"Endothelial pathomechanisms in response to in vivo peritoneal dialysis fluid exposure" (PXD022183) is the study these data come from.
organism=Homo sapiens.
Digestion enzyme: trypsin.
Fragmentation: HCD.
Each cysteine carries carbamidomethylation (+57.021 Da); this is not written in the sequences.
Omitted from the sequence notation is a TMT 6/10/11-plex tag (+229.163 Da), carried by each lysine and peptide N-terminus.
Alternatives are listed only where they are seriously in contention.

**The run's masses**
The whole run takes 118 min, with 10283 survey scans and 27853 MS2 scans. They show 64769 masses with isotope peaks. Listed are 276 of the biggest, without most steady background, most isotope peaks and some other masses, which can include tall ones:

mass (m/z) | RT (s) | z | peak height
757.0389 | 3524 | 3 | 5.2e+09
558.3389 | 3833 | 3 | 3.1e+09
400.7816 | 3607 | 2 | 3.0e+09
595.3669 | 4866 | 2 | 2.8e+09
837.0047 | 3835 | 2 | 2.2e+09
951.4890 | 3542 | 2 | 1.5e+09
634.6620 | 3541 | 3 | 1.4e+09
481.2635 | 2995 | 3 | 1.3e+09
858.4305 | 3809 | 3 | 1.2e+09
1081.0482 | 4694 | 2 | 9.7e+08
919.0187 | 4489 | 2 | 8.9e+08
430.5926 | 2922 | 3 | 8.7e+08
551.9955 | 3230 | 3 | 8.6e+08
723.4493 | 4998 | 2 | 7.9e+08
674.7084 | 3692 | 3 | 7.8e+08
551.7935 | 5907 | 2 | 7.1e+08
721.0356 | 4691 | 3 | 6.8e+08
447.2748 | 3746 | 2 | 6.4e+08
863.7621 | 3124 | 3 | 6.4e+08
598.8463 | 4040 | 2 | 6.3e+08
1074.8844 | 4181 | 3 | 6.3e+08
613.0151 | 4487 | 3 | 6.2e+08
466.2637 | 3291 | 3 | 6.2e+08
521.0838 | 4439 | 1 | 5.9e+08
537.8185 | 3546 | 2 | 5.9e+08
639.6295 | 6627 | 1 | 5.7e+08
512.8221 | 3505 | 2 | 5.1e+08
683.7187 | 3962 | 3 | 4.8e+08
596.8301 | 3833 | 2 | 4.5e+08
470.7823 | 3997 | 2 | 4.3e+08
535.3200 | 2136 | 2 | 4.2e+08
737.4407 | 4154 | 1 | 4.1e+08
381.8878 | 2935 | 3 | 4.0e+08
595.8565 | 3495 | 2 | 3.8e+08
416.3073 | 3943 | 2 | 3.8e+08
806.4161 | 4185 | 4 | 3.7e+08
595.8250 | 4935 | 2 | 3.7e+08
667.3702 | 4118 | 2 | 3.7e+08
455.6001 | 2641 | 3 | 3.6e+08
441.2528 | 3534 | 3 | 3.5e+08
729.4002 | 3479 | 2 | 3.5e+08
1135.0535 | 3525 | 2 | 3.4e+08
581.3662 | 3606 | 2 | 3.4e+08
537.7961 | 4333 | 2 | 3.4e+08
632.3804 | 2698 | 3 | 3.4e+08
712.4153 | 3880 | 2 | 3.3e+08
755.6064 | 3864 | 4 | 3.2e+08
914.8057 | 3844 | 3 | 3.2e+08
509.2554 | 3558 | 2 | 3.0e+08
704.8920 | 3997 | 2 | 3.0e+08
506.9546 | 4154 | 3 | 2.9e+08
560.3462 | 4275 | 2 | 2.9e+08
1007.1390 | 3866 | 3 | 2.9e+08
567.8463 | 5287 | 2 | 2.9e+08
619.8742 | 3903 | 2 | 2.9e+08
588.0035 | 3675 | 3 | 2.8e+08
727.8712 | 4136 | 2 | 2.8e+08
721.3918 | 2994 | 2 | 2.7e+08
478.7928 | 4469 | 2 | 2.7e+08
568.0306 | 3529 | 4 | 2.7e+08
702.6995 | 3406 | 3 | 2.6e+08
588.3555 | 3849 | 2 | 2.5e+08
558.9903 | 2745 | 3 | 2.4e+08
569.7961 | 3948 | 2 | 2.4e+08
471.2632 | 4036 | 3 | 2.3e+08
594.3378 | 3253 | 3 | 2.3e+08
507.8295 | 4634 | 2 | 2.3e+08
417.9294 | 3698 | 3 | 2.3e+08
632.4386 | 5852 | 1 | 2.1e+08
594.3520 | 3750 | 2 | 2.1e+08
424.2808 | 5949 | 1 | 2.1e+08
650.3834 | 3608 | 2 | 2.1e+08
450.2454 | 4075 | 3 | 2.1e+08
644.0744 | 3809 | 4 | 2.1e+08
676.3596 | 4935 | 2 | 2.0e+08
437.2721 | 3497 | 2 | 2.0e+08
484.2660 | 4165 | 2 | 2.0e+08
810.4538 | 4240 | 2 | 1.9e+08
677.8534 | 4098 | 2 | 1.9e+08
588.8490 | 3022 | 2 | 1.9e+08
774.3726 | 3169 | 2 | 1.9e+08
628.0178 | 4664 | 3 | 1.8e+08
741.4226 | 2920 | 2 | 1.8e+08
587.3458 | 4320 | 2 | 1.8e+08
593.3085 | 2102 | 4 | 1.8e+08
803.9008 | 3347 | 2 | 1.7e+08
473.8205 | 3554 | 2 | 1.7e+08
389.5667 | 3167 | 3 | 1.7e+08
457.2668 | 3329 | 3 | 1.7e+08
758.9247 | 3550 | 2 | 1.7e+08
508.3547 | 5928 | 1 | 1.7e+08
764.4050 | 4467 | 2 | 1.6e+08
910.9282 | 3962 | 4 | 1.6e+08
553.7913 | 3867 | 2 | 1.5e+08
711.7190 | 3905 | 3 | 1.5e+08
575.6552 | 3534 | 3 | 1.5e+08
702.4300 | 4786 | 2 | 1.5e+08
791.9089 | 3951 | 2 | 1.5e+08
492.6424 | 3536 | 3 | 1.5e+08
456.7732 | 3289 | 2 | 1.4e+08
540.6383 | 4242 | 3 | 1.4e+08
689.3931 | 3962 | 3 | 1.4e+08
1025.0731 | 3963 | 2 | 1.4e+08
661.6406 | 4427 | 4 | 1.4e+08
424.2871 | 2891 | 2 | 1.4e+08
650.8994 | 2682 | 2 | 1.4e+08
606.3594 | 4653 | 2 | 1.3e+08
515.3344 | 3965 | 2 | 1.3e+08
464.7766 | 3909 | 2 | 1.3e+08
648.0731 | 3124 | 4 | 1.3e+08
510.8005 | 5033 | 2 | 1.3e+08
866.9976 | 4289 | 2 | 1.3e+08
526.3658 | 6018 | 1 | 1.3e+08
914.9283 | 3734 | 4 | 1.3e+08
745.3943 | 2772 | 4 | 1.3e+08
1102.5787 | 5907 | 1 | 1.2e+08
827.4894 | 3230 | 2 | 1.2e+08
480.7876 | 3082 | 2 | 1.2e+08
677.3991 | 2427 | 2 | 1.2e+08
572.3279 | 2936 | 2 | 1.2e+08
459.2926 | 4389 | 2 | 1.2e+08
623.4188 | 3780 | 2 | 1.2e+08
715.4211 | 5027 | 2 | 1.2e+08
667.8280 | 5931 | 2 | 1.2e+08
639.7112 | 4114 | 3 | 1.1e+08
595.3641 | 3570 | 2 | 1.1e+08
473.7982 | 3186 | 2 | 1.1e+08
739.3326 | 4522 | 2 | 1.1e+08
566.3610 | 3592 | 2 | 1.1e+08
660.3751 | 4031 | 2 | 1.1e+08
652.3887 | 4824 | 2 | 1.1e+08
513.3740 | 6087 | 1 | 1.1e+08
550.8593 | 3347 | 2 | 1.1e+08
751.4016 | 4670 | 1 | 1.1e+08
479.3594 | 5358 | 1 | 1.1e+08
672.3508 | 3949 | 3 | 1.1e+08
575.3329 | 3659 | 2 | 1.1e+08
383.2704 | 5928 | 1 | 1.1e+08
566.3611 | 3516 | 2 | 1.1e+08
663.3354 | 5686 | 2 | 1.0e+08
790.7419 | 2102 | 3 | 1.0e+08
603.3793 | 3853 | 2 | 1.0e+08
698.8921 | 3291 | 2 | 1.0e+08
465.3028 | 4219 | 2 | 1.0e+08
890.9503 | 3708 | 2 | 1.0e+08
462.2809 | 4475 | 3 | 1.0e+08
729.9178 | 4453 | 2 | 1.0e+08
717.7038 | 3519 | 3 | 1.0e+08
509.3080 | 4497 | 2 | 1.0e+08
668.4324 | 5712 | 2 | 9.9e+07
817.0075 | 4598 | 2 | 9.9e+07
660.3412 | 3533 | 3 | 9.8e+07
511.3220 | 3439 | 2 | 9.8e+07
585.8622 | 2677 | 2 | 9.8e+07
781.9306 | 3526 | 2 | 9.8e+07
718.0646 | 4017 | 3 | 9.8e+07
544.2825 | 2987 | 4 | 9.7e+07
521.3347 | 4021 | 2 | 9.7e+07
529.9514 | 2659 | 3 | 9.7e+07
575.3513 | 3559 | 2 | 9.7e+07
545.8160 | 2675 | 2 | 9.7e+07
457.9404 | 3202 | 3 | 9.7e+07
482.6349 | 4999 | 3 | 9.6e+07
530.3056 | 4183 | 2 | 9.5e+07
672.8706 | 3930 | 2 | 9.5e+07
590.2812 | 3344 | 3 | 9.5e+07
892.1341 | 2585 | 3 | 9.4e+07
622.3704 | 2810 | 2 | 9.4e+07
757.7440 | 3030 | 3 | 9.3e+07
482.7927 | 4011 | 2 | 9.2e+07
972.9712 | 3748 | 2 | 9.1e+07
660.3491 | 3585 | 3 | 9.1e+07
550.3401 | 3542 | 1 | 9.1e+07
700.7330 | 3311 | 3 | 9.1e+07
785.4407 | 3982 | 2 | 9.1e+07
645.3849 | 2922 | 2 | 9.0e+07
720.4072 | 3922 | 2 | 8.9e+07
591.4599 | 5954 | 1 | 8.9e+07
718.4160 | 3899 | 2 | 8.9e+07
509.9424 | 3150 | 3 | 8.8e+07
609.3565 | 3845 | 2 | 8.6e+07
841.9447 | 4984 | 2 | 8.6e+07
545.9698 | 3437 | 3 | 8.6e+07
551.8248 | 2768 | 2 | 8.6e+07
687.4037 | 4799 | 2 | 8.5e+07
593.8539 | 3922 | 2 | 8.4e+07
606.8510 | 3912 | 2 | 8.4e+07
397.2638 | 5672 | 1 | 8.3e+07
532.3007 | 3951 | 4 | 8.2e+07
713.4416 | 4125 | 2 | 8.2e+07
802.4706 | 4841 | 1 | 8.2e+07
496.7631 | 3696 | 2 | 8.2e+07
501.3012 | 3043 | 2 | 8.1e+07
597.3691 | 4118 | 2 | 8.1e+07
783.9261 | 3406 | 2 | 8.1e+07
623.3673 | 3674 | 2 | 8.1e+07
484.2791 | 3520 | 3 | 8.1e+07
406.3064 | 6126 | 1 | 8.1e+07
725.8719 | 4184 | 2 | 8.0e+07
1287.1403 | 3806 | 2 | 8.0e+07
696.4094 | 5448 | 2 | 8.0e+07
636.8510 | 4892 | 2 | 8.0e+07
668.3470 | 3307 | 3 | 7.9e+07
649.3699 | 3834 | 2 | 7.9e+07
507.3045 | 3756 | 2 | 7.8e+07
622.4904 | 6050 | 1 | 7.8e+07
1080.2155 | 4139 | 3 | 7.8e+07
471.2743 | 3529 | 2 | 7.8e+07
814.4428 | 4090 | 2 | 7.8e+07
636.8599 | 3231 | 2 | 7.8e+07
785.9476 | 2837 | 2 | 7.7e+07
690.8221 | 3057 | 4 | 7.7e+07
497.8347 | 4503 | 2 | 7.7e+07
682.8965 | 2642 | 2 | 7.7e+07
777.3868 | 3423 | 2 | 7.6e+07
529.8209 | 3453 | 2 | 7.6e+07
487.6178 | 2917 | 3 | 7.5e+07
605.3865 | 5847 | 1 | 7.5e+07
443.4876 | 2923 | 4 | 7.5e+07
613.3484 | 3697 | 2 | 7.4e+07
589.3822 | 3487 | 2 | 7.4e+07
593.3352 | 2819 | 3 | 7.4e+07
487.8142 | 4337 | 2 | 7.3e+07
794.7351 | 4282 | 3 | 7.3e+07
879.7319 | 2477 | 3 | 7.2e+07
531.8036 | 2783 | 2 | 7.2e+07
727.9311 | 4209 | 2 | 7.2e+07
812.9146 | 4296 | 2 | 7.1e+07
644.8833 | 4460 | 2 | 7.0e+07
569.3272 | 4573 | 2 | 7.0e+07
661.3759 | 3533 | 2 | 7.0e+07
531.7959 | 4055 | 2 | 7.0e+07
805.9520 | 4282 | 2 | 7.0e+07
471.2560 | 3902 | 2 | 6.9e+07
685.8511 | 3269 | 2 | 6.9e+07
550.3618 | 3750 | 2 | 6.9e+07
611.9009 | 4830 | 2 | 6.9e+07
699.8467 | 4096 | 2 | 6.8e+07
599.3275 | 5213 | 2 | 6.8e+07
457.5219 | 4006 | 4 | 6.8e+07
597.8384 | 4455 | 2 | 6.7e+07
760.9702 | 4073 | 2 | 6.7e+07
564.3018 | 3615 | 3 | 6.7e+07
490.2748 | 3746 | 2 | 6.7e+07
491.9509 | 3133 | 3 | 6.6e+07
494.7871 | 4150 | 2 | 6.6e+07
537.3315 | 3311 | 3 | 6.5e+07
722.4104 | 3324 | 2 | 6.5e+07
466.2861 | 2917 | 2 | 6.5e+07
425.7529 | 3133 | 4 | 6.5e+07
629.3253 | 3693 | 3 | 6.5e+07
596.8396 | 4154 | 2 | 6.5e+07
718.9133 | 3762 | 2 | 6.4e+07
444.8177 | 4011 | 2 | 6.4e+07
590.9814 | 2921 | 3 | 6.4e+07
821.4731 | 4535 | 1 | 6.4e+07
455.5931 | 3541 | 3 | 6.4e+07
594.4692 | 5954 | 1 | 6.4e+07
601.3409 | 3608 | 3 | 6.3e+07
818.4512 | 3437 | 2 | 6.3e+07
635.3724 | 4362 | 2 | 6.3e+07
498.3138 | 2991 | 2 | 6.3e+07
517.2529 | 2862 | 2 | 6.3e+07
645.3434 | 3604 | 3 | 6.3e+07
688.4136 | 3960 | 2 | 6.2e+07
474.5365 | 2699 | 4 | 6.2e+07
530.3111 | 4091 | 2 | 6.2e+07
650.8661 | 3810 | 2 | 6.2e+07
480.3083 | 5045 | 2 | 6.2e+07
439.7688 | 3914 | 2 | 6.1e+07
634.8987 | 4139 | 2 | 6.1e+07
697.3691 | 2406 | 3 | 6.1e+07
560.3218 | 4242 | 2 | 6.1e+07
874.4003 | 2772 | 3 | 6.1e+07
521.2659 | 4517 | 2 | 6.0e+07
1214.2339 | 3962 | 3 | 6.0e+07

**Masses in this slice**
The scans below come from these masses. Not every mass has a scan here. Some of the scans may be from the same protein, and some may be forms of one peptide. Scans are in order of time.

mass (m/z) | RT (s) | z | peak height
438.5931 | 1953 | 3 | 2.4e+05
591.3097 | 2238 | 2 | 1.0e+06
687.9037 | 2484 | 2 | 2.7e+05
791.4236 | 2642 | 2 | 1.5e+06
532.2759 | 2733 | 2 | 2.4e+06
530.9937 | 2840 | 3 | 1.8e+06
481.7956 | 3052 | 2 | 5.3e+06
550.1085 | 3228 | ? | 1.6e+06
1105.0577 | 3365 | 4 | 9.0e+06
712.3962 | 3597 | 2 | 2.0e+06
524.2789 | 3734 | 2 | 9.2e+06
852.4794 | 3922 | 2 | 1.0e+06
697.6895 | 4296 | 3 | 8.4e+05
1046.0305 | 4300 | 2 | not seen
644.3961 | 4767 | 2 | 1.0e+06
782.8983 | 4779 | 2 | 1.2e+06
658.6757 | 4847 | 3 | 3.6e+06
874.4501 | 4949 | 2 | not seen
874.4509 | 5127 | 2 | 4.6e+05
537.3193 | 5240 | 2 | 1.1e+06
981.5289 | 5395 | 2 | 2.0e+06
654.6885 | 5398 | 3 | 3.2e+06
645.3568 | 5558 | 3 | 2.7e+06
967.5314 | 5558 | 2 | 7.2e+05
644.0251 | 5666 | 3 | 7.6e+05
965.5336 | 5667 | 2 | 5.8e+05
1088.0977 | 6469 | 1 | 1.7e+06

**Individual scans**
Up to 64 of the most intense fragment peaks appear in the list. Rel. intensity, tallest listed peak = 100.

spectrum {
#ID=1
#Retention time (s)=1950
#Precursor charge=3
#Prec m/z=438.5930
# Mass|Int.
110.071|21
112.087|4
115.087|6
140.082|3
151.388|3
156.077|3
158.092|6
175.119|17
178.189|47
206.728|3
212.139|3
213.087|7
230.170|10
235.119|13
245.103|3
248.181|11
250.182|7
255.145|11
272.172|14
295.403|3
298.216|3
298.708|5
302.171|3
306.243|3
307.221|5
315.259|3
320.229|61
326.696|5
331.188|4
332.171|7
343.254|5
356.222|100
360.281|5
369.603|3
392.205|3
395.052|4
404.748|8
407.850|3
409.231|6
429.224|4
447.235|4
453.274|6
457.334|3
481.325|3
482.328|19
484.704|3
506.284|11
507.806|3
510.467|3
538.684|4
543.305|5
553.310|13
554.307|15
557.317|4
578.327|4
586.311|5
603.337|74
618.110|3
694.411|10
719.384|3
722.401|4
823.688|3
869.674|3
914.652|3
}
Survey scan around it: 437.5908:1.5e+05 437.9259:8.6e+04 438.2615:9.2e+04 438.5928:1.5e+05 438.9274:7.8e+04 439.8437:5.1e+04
Match: IRPDPPHPR
Assignment confidence: secure
Other candidates: nothing close
Explained peaks:
356.222  b4²⁺
603.337  y5
110.071  imm(H)
482.328  b2-NH3
175.119  y1
272.172  y2
235.119  int PH
506.284  y4
255.145  y2-NH3
694.411  b4-NH3
230.170  intact tag
404.748  b5²⁺
250.182  b2²⁺
332.171  int PPH
213.087  int PD
409.231  y3
158.092  y1-NH3
453.274  b6²⁺
298.708  b3²⁺
586.311  y5-NH3
343.254  b1
429.224  int PPHP
112.087  imm(R-NH3)
392.205  y3-NH3
315.259  a1
302.171  y5²⁺

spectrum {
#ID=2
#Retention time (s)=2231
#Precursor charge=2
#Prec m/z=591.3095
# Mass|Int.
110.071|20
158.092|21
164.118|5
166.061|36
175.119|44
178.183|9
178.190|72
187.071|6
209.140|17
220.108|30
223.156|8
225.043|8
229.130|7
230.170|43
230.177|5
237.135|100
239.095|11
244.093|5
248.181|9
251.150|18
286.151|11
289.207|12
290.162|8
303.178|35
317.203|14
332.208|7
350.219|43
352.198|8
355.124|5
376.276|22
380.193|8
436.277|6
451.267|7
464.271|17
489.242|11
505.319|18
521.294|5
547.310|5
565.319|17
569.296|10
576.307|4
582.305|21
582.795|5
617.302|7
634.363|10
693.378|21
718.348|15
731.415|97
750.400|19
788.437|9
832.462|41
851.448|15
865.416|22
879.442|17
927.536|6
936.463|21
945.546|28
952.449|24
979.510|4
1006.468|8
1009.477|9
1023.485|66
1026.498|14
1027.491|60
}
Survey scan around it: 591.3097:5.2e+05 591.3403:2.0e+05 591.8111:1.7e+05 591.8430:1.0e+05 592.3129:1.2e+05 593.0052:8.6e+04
Match: SFTQGEGAR
Assignment confidence: secure
Other candidates: nothing close
Explained peaks:
175.119  y1
230.170  intact tag
303.178  y3
865.416  y8
936.463  b7
158.092  y1-NH3
693.378  b4
582.305  precursor-H2O²⁺
750.400  b5
879.442  b6
464.271  b2
565.319  b3
718.348  y7
851.448  a6
317.203  b1
289.207  a1
286.151  y3-NH3
489.242  y5
617.302  y6
229.130  y2-NH3
436.277  a2
547.310  b3-H2O
582.795  precursor-NH3²⁺
244.093  int GEG

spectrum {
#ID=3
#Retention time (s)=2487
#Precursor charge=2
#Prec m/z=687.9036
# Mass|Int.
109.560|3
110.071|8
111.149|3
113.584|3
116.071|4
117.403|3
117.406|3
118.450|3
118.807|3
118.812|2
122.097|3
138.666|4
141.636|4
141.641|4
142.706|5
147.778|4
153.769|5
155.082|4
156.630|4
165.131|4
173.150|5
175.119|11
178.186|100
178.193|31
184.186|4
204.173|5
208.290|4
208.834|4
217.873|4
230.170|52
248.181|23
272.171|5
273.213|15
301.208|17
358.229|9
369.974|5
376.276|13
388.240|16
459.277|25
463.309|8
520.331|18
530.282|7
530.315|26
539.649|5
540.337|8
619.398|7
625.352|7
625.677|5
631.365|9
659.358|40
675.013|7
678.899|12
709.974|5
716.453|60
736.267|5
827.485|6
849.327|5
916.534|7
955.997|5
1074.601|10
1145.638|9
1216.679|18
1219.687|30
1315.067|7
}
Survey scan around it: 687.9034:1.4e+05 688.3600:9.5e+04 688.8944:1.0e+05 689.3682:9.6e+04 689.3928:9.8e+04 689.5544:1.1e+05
Match: ASAAEPVGSK
Assignment confidence: secure
Other candidates: nothing close
Explained peaks:
716.453  y5
230.170  intact tag
659.358  b5
530.315  b4
459.277  b3
520.331  y3
301.208  b1
388.240  b2
273.213  a1
376.276  y1
678.899  precursor-H2O²⁺
1074.601  y9
631.365  a5
463.309  y2
916.534  y7
619.398  y4
827.485  y6-H2O

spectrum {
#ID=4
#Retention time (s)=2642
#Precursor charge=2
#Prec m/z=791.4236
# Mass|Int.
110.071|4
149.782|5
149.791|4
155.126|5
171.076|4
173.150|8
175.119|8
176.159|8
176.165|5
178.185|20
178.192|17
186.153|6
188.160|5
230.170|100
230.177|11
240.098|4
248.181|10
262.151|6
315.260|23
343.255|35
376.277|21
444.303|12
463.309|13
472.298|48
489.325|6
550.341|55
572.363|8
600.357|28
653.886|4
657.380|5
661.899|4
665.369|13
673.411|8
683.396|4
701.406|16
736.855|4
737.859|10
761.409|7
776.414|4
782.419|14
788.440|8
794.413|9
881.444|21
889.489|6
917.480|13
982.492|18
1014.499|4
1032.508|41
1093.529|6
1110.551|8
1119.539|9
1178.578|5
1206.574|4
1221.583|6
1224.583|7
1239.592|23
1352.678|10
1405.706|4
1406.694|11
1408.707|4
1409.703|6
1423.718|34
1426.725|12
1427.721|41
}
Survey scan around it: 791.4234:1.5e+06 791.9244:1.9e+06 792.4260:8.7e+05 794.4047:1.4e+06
Match: LEQTSEDSSK
Assignment confidence: secure
Other candidates: nothing close
Explained peaks:
230.170  intact tag
550.341  y3
472.298  b2
1032.508  b7
343.255  b1
600.357  b3
1239.592  y9
315.260  a1
376.277  y1
881.444  y6
982.492  y7
701.406  b4
782.419  precursor-H2O²⁺
463.309  y2
665.369  y4
917.480  b6
444.303  a2
1119.539  b8
794.413  y5
788.440  b5
572.363  a3
1110.551  y8
673.411  a4
889.489  a6
1093.529  y8-NH3
1221.583  y9-H2O
1178.578  a9
1014.499  b7-H2O
1206.574  b9
683.396  b4-H2O

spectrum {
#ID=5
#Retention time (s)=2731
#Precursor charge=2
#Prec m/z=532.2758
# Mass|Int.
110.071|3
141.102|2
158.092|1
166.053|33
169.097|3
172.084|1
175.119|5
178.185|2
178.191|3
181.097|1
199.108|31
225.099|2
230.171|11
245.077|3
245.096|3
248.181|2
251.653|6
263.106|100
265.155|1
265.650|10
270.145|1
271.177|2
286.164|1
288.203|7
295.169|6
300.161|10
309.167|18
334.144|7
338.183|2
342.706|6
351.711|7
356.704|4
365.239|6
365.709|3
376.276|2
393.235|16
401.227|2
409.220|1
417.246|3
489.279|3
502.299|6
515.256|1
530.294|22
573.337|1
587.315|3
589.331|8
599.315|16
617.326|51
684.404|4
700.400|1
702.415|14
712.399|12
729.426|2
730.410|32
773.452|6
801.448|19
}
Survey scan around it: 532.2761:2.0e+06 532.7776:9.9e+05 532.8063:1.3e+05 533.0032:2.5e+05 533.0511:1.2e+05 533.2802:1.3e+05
Match: YHSLAPM(ox)
Assignment confidence: probable
Other candidates: nothing close
Explained peaks:
263.106  y2
617.326  b3
166.053  y1
730.410  b4
199.108  y2-CH4SO
530.294  b2
801.448  b5
393.235  b1
599.315  b3-H2O
702.415  a4
712.399  b4-H2O
230.171  intact tag
589.331  a3
334.144  y3
365.239  a1
502.299  a2
773.452  a5
356.704  b4-H2O²⁺
110.071  imm(H)
365.709  b4²⁺
169.097  int AP
245.096  y2-H2O
401.227  b5²⁺
141.102  int AP-CO
338.183  int HSL
225.099  int HS
409.220  int HSLA
270.145  y3-CH4SO

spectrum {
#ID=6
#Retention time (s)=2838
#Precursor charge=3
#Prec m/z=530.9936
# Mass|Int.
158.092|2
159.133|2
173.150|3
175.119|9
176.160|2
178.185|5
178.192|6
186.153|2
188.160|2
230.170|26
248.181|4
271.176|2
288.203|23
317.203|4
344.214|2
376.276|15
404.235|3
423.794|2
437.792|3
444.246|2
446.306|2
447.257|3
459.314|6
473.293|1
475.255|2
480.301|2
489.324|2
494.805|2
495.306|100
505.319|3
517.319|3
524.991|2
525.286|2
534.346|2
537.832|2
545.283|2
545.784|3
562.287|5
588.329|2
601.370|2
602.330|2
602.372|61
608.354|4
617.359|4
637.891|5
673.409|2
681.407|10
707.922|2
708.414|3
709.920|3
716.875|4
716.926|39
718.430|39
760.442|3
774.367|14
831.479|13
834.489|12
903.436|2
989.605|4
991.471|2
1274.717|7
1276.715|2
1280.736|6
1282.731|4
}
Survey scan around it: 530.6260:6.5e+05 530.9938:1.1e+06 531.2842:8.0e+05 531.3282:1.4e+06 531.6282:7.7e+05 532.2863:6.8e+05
Match: SSLKDPEK
Assignment confidence: secure
Other candidates: nothing close
Explained peaks:
495.306  b5²⁺
602.372  y3
230.170  intact tag
376.276  y1
637.891  y7²⁺
317.203  b1
608.354  b7²⁺
989.605  b5
517.319  b3
404.235  b2
505.319  y2
437.792  b4²⁺
524.991  precursor-H2O³⁺
537.832  y5²⁺
489.324  a3
673.409  int SLKD
473.293  int KD

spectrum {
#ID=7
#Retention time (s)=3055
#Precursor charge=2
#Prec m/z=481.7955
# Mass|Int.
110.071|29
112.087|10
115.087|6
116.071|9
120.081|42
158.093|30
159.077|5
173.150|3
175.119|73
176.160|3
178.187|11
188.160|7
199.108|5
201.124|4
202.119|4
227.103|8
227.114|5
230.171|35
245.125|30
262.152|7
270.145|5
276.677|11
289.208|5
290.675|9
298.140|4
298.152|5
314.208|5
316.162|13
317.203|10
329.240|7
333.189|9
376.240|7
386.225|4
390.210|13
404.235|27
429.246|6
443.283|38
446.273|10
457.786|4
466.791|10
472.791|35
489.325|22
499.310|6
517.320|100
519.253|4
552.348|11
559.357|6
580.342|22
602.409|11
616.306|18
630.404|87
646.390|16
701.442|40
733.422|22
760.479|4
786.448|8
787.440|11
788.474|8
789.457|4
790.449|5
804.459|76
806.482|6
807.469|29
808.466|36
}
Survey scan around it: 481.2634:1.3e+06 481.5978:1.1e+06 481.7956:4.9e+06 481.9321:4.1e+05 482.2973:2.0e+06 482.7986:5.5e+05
Match: SSLLASR
Assignment confidence: secure
Other candidates: nothing close
Explained peaks:
517.320  b3
630.404  b4
175.119  y1
701.442  b5
230.171  intact tag
472.791  precursor-H2O²⁺
158.093  y1-NH3
245.125  y2-NH3
404.235  b2
489.325  a3
646.390  y6
316.162  y3-NH3
602.409  a4
317.203  b1
446.273  y4
112.087  imm(R-NH3)
333.189  y3
788.474  b6
262.152  y2
376.240  a2
559.357  y5
499.310  b3-H2O
429.246  y4-NH3
289.208  a1
314.208  int SLL
159.077  int AS
760.479  a6
201.124  int SL
386.225  b2-H2O
Probable second peptide in the scan: VNHFVPEAGSR [z=3] - y4 390.210, b2 443.283, y5 519.253, b3 580.342, y6 616.306

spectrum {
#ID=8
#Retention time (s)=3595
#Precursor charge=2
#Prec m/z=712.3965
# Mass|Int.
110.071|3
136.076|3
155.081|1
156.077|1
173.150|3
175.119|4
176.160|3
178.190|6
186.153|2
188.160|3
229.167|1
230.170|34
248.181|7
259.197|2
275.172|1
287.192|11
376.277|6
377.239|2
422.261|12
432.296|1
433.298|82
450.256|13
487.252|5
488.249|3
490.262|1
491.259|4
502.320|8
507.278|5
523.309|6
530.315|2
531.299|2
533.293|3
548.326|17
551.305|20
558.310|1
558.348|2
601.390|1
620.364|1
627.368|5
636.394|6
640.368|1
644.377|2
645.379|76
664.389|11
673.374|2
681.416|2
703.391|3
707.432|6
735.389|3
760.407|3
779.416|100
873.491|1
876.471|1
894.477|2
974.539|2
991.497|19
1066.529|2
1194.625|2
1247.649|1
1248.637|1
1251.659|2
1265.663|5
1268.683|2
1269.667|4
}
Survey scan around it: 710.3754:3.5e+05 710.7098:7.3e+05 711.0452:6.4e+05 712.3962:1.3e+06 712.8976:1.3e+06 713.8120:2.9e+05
Match: GYTLDPN(deam)GK
Assignment confidence: secure
Other candidates: nothing close
Explained peaks:
779.416  b5
433.298  y2
645.379  y4
230.170  intact tag
551.305  b3
991.497  b7
548.326  y3
450.256  b2
422.261  a2
287.192  b1
664.389  b4
523.309  a3
376.277  y1
636.394  a4
627.368  y4-H2O
703.391  precursor-H2O²⁺
760.407  y5
533.293  b3-H2O
136.076  imm(Y)
259.197  a1
530.315  y3-H2O
531.299  y3-NH3
974.539  y7
876.471  b6
873.491  y6

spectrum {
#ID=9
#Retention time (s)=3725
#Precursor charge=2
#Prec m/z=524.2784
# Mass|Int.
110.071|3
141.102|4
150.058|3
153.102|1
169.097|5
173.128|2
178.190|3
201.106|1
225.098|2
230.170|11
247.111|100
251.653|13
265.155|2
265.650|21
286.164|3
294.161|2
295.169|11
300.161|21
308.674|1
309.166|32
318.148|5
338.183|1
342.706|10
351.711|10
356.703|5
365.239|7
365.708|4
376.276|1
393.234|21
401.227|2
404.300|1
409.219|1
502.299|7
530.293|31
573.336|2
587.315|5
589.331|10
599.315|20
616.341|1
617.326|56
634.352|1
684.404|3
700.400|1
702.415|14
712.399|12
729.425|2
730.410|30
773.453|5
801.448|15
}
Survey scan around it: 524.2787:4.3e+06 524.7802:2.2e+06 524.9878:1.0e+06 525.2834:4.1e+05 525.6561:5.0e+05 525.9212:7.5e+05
Relative to scan 5, the neutral mass is about 15.99 Da lighter. Recurring here: scan 5's b1, b2, b3, b4, b4²⁺, b5 and b5²⁺. Shifted by that mass: scan 5's y1 to 150.058, y2 to 247.111, y3 to 318.148.
Match: YHSLAPM
Assignment confidence: secure
Other candidates: nothing close
Explained peaks:
247.111  y2
617.326  b3
530.293  b2
730.410  b4
393.234  b1
599.315  b3-H2O
801.448  b5
702.415  a4
712.399  b4-H2O
230.170  intact tag
589.331  a3
502.299  a2
365.239  a1
356.703  b4-H2O²⁺
169.097  int AP
318.148  y3
773.453  a5
365.708  b4²⁺
141.102  int AP-CO
110.071  imm(H)
150.058  y1
401.227  b5²⁺
225.098  int HS
338.183  int HSL
409.219  int HSLA

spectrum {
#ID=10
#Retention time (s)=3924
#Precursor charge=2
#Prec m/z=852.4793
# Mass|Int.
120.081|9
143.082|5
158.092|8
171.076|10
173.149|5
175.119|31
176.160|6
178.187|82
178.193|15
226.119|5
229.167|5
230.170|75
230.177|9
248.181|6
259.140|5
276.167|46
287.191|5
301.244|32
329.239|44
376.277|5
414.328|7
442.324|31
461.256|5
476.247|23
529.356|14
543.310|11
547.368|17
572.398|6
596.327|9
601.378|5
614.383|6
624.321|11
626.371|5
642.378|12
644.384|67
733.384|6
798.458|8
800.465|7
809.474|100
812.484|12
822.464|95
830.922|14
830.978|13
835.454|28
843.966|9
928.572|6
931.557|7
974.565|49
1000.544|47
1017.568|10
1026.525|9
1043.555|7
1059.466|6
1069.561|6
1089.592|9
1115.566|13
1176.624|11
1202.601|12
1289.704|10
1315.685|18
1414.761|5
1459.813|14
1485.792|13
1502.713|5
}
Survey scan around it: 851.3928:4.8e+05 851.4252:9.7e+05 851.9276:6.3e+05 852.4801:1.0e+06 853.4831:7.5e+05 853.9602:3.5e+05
Match: none found

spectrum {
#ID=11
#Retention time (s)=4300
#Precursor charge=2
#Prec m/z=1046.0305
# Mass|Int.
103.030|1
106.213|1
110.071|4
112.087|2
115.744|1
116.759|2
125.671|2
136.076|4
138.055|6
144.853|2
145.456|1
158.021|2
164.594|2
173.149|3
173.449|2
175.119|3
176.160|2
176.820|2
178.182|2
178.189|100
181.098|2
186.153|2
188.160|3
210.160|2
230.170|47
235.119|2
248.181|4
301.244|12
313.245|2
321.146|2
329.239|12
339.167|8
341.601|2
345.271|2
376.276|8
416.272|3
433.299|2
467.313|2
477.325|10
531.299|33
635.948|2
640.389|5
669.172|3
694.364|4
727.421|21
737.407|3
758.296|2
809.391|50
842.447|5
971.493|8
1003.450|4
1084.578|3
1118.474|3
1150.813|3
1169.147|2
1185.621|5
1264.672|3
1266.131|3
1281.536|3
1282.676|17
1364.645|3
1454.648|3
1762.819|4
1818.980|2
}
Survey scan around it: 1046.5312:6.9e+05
Match: VSDYDPTIEDSYTK
Assignment confidence: secure
Other candidates: nothing close
Explained peaks:
809.391  b5
230.170  intact tag
531.299  b3
727.421  y4
1282.676  y9
329.239  b1
301.244  a1
477.325  y2
376.276  y1
971.493  y6
640.389  y3
1185.621  y8
842.447  y5
136.076  imm(Y)
694.364  b4
1762.819  y13
1364.645  b10
1084.578  y7
1264.672  y9-H2O
416.272  b2

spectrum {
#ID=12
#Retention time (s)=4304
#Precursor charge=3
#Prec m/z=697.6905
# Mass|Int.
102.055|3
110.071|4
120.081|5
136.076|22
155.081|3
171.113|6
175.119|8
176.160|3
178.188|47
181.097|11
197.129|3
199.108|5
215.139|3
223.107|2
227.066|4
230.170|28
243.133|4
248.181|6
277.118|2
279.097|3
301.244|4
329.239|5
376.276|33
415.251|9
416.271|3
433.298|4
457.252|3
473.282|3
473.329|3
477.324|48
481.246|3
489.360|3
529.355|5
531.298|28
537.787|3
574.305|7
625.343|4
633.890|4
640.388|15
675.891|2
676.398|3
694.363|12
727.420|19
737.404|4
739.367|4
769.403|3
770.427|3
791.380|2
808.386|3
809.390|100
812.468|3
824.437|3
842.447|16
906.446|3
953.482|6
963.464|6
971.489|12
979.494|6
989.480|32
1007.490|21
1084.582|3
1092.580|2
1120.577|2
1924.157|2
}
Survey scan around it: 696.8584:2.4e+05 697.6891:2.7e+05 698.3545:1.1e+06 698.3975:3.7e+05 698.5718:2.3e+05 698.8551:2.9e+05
The same neutral mass as scan 11, in a different charge state and at about the same time. Recurring here: that scan's b5, y1, y2, y3, y4, y5, y6 and y7.
Match: VSDYDPTIEDSYTK
Assignment confidence: secure
Other candidates: nothing close
Explained peaks:
809.390  b5
477.324  y2
376.276  y1
989.480  b7-H2O
531.298  b3
230.170  intact tag
136.076  imm(Y)
1007.490  b7
727.420  y4
842.447  y5
640.388  y3
971.489  y6
694.363  b4
181.097  int PT-H2O
171.113  int PT-CO
953.482  y6-H2O
979.494  a7
329.239  b1
199.108  int PT
301.244  a1
243.133  int IE
197.129  int TI-H2O
416.271  b2
102.055  imm(E)
906.446  b6
824.437  y5-H2O
215.139  int TI
1084.582  y7
279.097  int DY
1092.580  a8
791.380  b5-H2O
1120.577  b8

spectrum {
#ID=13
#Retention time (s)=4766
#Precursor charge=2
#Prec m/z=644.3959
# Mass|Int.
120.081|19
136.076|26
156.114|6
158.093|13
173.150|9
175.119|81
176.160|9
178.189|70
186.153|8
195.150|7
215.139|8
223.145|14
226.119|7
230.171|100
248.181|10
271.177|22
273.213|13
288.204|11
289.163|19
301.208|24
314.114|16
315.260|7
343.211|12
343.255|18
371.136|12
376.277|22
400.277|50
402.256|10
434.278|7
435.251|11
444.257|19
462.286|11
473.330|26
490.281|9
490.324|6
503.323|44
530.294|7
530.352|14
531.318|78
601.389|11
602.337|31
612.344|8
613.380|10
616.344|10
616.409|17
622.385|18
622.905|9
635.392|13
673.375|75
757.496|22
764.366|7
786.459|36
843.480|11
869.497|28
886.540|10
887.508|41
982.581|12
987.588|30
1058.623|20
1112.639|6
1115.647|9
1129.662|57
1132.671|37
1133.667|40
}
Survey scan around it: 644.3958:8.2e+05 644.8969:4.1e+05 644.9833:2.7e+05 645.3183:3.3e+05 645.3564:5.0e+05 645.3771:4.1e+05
Match: ATEAAITILR
Assignment confidence: secure
Other candidates: nothing close
Explained peaks:
230.171  intact tag
175.119  y1
673.375  b5
887.508  b7
786.459  b6
602.337  b4
987.588  y9
869.497  b7-H2O
301.208  b1
757.496  y7
271.177  y2-NH3
273.213  a1
635.392  precursor-H2O²⁺
158.093  y1-NH3
982.581  b8-H2O
288.204  y2
886.540  y8
402.256  b2

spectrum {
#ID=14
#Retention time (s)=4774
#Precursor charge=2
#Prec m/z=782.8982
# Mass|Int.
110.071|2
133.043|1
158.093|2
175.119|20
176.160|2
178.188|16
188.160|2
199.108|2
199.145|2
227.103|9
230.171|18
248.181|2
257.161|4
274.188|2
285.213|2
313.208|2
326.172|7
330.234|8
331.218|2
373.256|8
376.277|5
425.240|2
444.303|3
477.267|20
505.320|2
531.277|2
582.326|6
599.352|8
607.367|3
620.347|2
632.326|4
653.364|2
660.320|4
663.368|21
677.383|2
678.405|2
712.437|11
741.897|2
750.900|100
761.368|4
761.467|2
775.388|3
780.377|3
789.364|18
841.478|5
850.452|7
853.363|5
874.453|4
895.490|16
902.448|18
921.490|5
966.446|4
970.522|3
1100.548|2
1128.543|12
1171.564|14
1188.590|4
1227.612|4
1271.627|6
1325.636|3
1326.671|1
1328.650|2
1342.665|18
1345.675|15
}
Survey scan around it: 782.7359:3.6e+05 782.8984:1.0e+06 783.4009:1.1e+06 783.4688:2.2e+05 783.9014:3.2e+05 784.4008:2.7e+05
Match: M(ox)W(diox)EELPEVVR
Assignment confidence: probable
Other candidates: nothing close
Explained peaks:
750.900  precursor-CH4SO²⁺
175.119  y1
789.364  b4-CH4SO
230.171  intact tag
902.448  b5-CH4SO
1171.564  y9-NH3
1128.543  b7-CH4SO
712.437  y6
373.256  y3
599.352  y5
582.326  y5-NH3
853.363  b4
841.478  y7
1227.612  b8-CH4SO
1188.590  y9
257.161  y2-NH3
660.320  b3-CH4SO
966.446  b5
970.522  y8
531.277  b2-CH4SO
158.093  y1-NH3
274.188  y2
1326.671  b9-CH4SO

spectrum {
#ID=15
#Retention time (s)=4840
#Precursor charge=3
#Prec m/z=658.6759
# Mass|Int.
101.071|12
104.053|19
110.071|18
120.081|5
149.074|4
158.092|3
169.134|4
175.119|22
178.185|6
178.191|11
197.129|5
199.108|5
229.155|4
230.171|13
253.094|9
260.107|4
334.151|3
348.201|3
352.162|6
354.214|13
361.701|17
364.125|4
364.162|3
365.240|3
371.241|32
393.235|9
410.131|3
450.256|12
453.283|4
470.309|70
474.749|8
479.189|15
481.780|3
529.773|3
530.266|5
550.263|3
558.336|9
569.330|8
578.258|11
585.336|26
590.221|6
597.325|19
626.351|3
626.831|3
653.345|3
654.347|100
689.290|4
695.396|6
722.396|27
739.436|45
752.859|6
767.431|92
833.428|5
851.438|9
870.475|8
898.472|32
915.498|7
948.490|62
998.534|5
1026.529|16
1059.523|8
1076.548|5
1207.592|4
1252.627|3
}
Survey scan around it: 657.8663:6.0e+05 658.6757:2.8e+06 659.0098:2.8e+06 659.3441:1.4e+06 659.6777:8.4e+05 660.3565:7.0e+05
Match: YGFGLMQPEHDVPVR
Assignment confidence: secure
Other candidates: nothing close
Explained peaks:
654.347  b4
767.431  b5
470.309  y4
948.490  y8
739.436  a5
371.241  y3
898.472  b6
722.396  y6
585.336  y5
175.119  y1
597.325  b3
104.053  imm(M)
110.071  imm(H)
361.701  y6²⁺
1026.529  b7
479.189  int PEHD
230.171  intact tag
354.214  y3-NH3
450.256  b2
101.071  imm(Q)
578.258  int PEHDV
851.438  y7
253.094  int HD
393.235  b1
569.330  a3
474.749  y8²⁺
1059.523  y9-NH3
870.475  a6
352.162  int HDV
752.859  b11²⁺
530.266  y9-NH3²⁺
1076.548  y9
197.129  int VP
998.534  a7
833.428  y7-H2O
120.081  imm(F)
1207.592  y10
169.134  int VP-CO
260.107  int MQ
453.283  y4-NH3
626.351  a4
364.162  int PEH
365.240  a1
1252.627  b9
529.773  y9-H2O²⁺
158.092  y1-NH3

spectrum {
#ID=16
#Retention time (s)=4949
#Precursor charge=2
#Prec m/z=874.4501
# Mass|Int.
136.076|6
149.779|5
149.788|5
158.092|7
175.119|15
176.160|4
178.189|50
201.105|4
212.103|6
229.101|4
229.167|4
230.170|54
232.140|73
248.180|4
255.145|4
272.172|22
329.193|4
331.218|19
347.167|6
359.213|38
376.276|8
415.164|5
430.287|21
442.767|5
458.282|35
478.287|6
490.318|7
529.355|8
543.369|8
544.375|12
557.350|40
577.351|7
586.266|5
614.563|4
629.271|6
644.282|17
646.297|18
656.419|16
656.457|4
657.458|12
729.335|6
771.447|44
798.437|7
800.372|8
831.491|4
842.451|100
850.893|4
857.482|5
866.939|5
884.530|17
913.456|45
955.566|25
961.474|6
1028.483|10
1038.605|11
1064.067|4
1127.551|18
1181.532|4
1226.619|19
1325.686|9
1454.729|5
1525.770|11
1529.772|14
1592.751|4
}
Match: EVVVDLAM(ox)PMADGR
Assignment confidence: secure
Other candidates: nothing close
Explained peaks:
842.451  precursor-CH4SO²⁺
232.140  y2
230.170  intact tag
913.456  y9-CH4SO
771.447  b5
557.350  b3
359.213  b1
458.282  b2
955.566  b7
430.287  a2
331.218  a1
1226.619  y12-CH4SO
646.297  y6
1127.551  y11-CH4SO
884.530  b6
656.419  b4
175.119  y1
1038.605  b8-CH4SO
1028.483  y10-CH4SO
1325.686  y13-CH4SO
800.372  y8-CH4SO
529.355  a3
158.092  y1-NH3
629.271  y6-NH3
347.167  y3
729.335  y7-CH4SO
415.164  int PMAD
229.101  int PM
201.105  int PM-CO

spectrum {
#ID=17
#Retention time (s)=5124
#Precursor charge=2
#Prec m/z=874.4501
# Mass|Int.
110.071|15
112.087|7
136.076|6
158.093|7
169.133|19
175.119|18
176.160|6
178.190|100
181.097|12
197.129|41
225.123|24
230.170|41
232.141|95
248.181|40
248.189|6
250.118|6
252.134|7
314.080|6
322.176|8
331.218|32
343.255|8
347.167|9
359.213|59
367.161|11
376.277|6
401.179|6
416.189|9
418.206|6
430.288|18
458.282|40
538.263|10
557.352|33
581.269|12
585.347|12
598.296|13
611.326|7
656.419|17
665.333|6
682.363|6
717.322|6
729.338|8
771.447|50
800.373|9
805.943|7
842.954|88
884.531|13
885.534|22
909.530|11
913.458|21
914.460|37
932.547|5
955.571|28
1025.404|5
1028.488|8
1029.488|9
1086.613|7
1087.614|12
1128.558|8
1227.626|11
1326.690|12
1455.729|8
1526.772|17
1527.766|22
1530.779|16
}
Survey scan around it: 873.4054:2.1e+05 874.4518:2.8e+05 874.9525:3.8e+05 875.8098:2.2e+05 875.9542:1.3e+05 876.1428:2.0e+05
The same precursor as scan 16, but 3 min later. A modification may sit on another residue here, which would move the fragments between the two sites. Shared peaks include that scan's b3, b4, b5, b6, b7, y1, y2 and y3.
Match: EVVVDLAMPM(ox)ADGR
Assignment confidence: favoured
Other candidates: EVVVDLAM(ox)PMADGR (outside chance)
The site of the modification is ambiguous.
Explained peaks, taking the likeliest candidate:
232.141  y2
359.213  b1
771.447  b5
230.170  intact tag
458.282  b2
557.352  b3
331.218  a1
955.571  b7
913.458  y9-CH4SO
175.119  y1
430.288  a2
656.419  b4
884.531  b6
598.296  y6-CH4SO
347.167  y3
1029.488  y10-CH4SO 13C
800.373  y8-CH4SO
729.338  y7-CH4SO
1028.488  y10-CH4SO
1086.613  b8
158.093  y1-NH3
112.087  imm(R-NH3)
418.206  y4
401.179  y4-NH3

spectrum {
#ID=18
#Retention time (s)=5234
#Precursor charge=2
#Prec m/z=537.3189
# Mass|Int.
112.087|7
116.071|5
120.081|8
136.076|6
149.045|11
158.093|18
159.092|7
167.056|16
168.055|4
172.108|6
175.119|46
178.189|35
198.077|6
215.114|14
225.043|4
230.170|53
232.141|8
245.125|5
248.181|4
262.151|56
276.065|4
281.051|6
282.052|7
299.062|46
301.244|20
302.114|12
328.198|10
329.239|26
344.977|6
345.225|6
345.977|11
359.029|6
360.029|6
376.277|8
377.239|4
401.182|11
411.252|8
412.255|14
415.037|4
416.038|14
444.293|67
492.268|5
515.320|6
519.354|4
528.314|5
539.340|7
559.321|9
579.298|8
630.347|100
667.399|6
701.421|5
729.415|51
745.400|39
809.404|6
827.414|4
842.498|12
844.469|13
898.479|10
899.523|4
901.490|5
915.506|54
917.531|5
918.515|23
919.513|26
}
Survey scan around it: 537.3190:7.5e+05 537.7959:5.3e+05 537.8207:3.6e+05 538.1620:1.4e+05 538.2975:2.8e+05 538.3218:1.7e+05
Match: VWDVIGR
Assignment confidence: secure
Other candidates: nothing close
Explained peaks:
630.347  b3
444.293  y4
230.170  intact tag
729.415  b4
175.119  y1
745.400  y6
329.239  b1
301.244  a1
158.093  y1-NH3
215.114  y2-NH3
842.498  b5
302.114  int WD
401.182  int WDV
328.198  y3-NH3
559.321  y5
232.141  y2
112.087  imm(R-NH3)
159.092  imm(W)
515.320  b2
345.225  y3
701.421  a4
528.314  precursor-H2O²⁺
899.523  b6

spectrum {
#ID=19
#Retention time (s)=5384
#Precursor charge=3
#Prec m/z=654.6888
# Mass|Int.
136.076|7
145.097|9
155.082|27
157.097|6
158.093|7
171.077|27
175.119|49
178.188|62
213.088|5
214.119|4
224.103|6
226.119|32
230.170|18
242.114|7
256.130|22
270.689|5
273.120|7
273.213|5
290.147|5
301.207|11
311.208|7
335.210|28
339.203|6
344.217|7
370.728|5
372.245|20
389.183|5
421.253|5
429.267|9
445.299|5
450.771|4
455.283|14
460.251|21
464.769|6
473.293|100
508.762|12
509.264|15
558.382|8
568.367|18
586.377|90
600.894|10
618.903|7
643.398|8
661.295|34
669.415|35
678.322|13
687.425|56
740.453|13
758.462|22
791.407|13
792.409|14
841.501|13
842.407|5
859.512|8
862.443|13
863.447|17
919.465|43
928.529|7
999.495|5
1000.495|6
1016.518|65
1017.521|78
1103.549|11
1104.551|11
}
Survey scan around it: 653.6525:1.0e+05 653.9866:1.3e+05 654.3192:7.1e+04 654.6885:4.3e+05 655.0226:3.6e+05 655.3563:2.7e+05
Match: AATITATSPGALW(diox)GLDR
Assignment confidence: probable
Other candidates: nothing close
Explained peaks:
473.293  b3
586.377  b4
1017.521  y9 13C
1016.518  y9
687.425  b5
175.119  y1
919.465  y8
669.415  b5-H2O
661.295  y5-NH3
226.119  int PGA
155.082  int PG
758.462  b6
460.251  y4
372.245  b2
568.367  b4-H2O
230.170  intact tag
455.283  b3-H2O
862.443  y7
678.322  y5
841.501  b7-H2O
791.407  y6
740.453  b6-H2O
508.762  y9²⁺
301.207  b1
1104.551  y10 13C
1103.549  y10
859.512  b7
558.382  a4
273.120  y2-NH3
242.114  int SPG
928.529  b8-H2O
158.093  y1-NH3
224.103  int SPG-H2O
1000.495  y9-NH3 13C
339.203  int PGAL
445.299  a3
999.495  y9-NH3
290.147  y2
273.213  a1
389.183  int LW(diox)G

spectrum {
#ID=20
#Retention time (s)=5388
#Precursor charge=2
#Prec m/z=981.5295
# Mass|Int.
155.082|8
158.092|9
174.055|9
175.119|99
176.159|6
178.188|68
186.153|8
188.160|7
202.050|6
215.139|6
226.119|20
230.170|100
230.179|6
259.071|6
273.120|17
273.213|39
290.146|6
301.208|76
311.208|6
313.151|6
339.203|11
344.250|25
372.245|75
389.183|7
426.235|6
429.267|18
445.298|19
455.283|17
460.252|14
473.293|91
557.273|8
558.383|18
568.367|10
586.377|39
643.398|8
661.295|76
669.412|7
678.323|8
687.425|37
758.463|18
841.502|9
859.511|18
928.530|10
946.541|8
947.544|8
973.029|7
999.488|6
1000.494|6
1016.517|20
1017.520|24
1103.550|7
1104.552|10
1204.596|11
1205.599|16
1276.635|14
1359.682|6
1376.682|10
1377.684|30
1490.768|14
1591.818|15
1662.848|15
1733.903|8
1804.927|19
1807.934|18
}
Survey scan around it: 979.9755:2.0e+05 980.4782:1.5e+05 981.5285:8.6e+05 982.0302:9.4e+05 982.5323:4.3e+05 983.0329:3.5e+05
The same neutral mass as scan 19, in a different charge state and at about the same time. The peaks in common include that scan's b6, b7, y1, y2, y4, y5, y9 and y10.
Match: AATITATSPGALW(diox)GLDR
Assignment confidence: probable
Other candidates: nothing close
Explained peaks:
230.170  intact tag
175.119  y1
473.293  b3
661.295  y5-NH3
301.208  b1
372.245  b2
273.213  a1
586.377  b4
687.425  b5
344.250  a2
1017.520  y9 13C
1016.517  y9
226.119  int PGA
445.298  a3
758.463  b6
859.511  b7
558.383  a4
455.283  b3-H2O
273.120  y2-NH3
1205.599  y11 13C
460.252  y4
339.203  int PGAL
1204.596  y11
568.367  b4-H2O
928.530  b8-H2O
1376.682  y13
841.502  b7-H2O
158.092  y1-NH3
947.544  b8 13C
678.323  y5
557.273  int PGALW(diox)
155.082  int PG
946.541  b8
389.183  int LW(diox)G
1103.550  y10
669.412  b5-H2O
1000.494  y9-NH3 13C
215.139  int TI
999.488  y9-NH3
290.146  y2
313.151  int SPGA

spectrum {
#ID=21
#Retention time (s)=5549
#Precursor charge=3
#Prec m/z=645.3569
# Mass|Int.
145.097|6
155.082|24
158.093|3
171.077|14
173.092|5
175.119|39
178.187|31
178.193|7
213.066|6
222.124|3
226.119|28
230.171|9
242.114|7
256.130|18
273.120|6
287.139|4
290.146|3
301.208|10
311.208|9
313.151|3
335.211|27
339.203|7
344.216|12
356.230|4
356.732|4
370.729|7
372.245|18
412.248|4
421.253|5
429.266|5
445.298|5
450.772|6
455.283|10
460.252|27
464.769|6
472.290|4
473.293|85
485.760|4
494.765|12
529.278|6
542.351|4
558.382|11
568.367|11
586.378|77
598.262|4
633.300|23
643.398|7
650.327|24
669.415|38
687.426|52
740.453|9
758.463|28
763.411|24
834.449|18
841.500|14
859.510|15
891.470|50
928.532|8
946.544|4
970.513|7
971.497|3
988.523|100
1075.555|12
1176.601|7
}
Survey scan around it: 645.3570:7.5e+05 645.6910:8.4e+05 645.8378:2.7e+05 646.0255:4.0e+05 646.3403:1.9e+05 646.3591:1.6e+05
Relative to scan 20, this peptide measures about 28.00 Da lighter. The peaks in common include that scan's b4, b5, b6, b7, b8, y1, y2 and y4. Moved by the same mass: scan 20's y5 to 650.327, y9 to 988.523, y10 to 1075.555, y11 to 1176.601.
Match: AATITATSPGALW(kyn)GLDR
Assignment confidence: probable
Other candidates: nothing close
Explained peaks:
988.523  y9
473.293  b3
586.378  b4
687.426  b5
891.470  y8
175.119  y1
669.415  b5-H2O
226.119  int PGA
758.463  b6
460.252  y4
155.082  int PG
650.327  y5
763.411  y6
633.300  y5-NH3
834.449  y7
372.245  b2
859.510  b7
841.500  b7-H2O
494.765  y9²⁺
1075.555  y10
568.367  b4-H2O
558.382  a4
455.283  b3-H2O
301.208  b1
740.453  b6-H2O
230.171  intact tag
928.532  b8-H2O
242.114  int SPG
339.203  int PGAL
1176.601  y11
970.513  y9-H2O
273.120  y2-NH3
529.278  y10-H2O²⁺
145.097  int AT-CO
445.298  a3
173.092  int AT
946.544  b8
485.760  y9-H2O²⁺
971.497  y9-NH3
290.146  y2
313.151  int SPGA
158.093  y1-NH3

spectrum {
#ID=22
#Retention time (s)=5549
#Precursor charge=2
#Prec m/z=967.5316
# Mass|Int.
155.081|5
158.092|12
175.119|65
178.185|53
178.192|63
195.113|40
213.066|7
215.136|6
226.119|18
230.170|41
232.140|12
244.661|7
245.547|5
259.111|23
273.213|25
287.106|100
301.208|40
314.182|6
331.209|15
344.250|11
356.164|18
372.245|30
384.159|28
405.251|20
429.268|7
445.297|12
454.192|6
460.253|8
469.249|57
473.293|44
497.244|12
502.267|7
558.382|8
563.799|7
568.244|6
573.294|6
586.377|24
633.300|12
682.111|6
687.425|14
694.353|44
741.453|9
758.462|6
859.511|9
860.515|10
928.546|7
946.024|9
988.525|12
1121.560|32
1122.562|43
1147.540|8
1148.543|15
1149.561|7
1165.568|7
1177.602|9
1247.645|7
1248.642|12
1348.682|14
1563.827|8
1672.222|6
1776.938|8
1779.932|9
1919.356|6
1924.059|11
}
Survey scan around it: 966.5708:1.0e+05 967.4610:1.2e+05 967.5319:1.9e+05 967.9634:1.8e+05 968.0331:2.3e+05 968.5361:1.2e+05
The same neutral mass as scan 21, at another charge and at about the same time. The peaks in common include that scan's b3, b4, b5, b6, b7, y1, y4 and y9.
Match: AATITATSPGALW(kyn)GLDR
Assignment confidence: probable
Other candidates: nothing close
Explained peaks:
175.119  y1
473.293  b3
230.170  intact tag
301.208  b1
372.245  b2
273.213  a1
586.377  b4
226.119  int PGA
1348.682  y13
687.425  b5
988.525  y9
158.092  y1-NH3
633.300  y5-NH3
445.297  a3
344.250  a2
860.515  b7 13C
859.511  b7
460.253  y4
558.382  a4
1247.645  y12
758.462  b6

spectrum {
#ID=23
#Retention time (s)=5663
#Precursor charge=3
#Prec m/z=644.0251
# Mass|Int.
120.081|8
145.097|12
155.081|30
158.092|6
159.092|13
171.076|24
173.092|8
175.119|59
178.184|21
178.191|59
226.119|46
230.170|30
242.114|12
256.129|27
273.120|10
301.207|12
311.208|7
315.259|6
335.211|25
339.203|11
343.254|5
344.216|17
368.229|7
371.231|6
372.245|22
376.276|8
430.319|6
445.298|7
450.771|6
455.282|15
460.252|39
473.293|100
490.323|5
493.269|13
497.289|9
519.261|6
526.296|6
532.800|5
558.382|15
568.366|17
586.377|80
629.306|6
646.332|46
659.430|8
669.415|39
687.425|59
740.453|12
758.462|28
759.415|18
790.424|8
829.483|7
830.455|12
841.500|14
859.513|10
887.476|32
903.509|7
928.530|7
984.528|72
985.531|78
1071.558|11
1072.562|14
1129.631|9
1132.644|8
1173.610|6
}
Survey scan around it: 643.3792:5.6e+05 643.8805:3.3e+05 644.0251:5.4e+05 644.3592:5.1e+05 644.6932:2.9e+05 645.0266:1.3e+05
Against scan 22, the neutral mass is about 4.00 Da lighter. Shared peaks include scan 22's b2, b3, b4, b5, b6, b7, y1 and y4. Shifted by that mass: scan 22's y9 to 984.528.
Match: AATITATSPGALWGLDR
Assignment confidence: secure
Other candidates: nothing close
Explained peaks:
473.293  b3
586.377  b4
985.531  y9 13C
984.528  y9
175.119  y1
687.425  b5
226.119  int PGA
646.332  y5
460.252  y4
669.415  b5-H2O
887.476  y8
230.170  intact tag
155.081  int PG
758.462  b6
372.245  b2
759.415  y6
568.366  b4-H2O
455.282  b3-H2O
558.382  a4
1072.562  y10 13C
841.500  b7-H2O
159.092  imm(W)
301.207  b1
242.114  int SPG
830.455  y7
740.453  b6-H2O
145.097  int AT-CO
339.203  int PGAL
1071.558  y10
273.120  y2-NH3
859.513  b7
659.430  a5
173.092  int AT
928.530  b8-H2O
445.298  a3
629.306  y5-NH3
158.092  y1-NH3

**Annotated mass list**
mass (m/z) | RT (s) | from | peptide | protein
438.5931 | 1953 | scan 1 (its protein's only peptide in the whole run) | IRPDPPHPR | CADM3 (rests on one peptide)
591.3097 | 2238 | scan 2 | SFTQGEGAR | MATN2
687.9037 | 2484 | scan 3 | ASAAEPVGSK | BDH1
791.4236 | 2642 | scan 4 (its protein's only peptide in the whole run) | LEQTSEDSSK | NT5E (rests on one peptide)
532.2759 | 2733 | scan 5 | YHSLAPM(ox) | RAB5C (or a close relative)
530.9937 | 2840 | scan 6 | SSLKDPEK | BDH1
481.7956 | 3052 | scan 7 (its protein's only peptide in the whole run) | SSLLASR | ABLIM1 (rests on one peptide)
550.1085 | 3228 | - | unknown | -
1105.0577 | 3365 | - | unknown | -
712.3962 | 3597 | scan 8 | GYTLDPN(deam)GK | MATN2
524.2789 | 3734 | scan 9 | YHSLAPM | RAB5C (or a close relative)
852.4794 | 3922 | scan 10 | unknown | -
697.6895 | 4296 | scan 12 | VSDYDPTIEDSYTK | RRAS
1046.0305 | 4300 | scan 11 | VSDYDPTIEDSYTK | RRAS
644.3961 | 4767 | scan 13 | ATEAAITILR | TCP1
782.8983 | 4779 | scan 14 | M(ox)W(diox)EELPEVVR | BDH1
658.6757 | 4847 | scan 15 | YGFGLMQPEHDVPVR | PTGIS
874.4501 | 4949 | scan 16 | EVVVDLAM(ox)PMADGR | PTGIS
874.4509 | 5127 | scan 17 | EVVVDLAMPM(ox)ADGR (site uncertain) | PTGIS
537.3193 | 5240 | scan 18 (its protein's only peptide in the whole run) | VWDVIGR | CCS (rests on one peptide)
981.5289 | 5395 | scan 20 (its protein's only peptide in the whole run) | AATITATSPGALW(diox)GLDR | PRKAR2B (rests on one peptide)
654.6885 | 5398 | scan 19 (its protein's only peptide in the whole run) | AATITATSPGALW(diox)GLDR | PRKAR2B (rests on one peptide)
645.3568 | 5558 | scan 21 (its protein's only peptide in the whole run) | AATITATSPGALW(kyn)GLDR | PRKAR2B (rests on one peptide)
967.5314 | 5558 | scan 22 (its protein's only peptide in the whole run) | AATITATSPGALW(kyn)GLDR | PRKAR2B (rests on one peptide)
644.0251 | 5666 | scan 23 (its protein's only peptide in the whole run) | AATITATSPGALWGLDR | PRKAR2B (rests on one peptide)
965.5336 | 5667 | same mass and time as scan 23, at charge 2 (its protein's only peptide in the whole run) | AATITATSPGALWGLDR | PRKAR2B (rests on one peptide)
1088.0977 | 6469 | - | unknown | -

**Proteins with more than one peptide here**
- Scans 2 and 8: 2 peptides of Matrilin-2 (MATN2, O00339). These scans cover residues 431-439 and 745-753 of its 956 residues.
- Scans 3, 6 and 14: 3 peptides of D-beta-hydroxybutyrate dehydrogenase, mitochondrial (BDH1, Q02338). These scans cover residues 47-56, 129-136 and 260-269 of its 343 residues.
- Scans 15, 16 and 17: 2 peptides of Prostacyclin synthase (PTGIS, Q16647). These scans cover residues 360-373 and 481-495 of its 500 residues.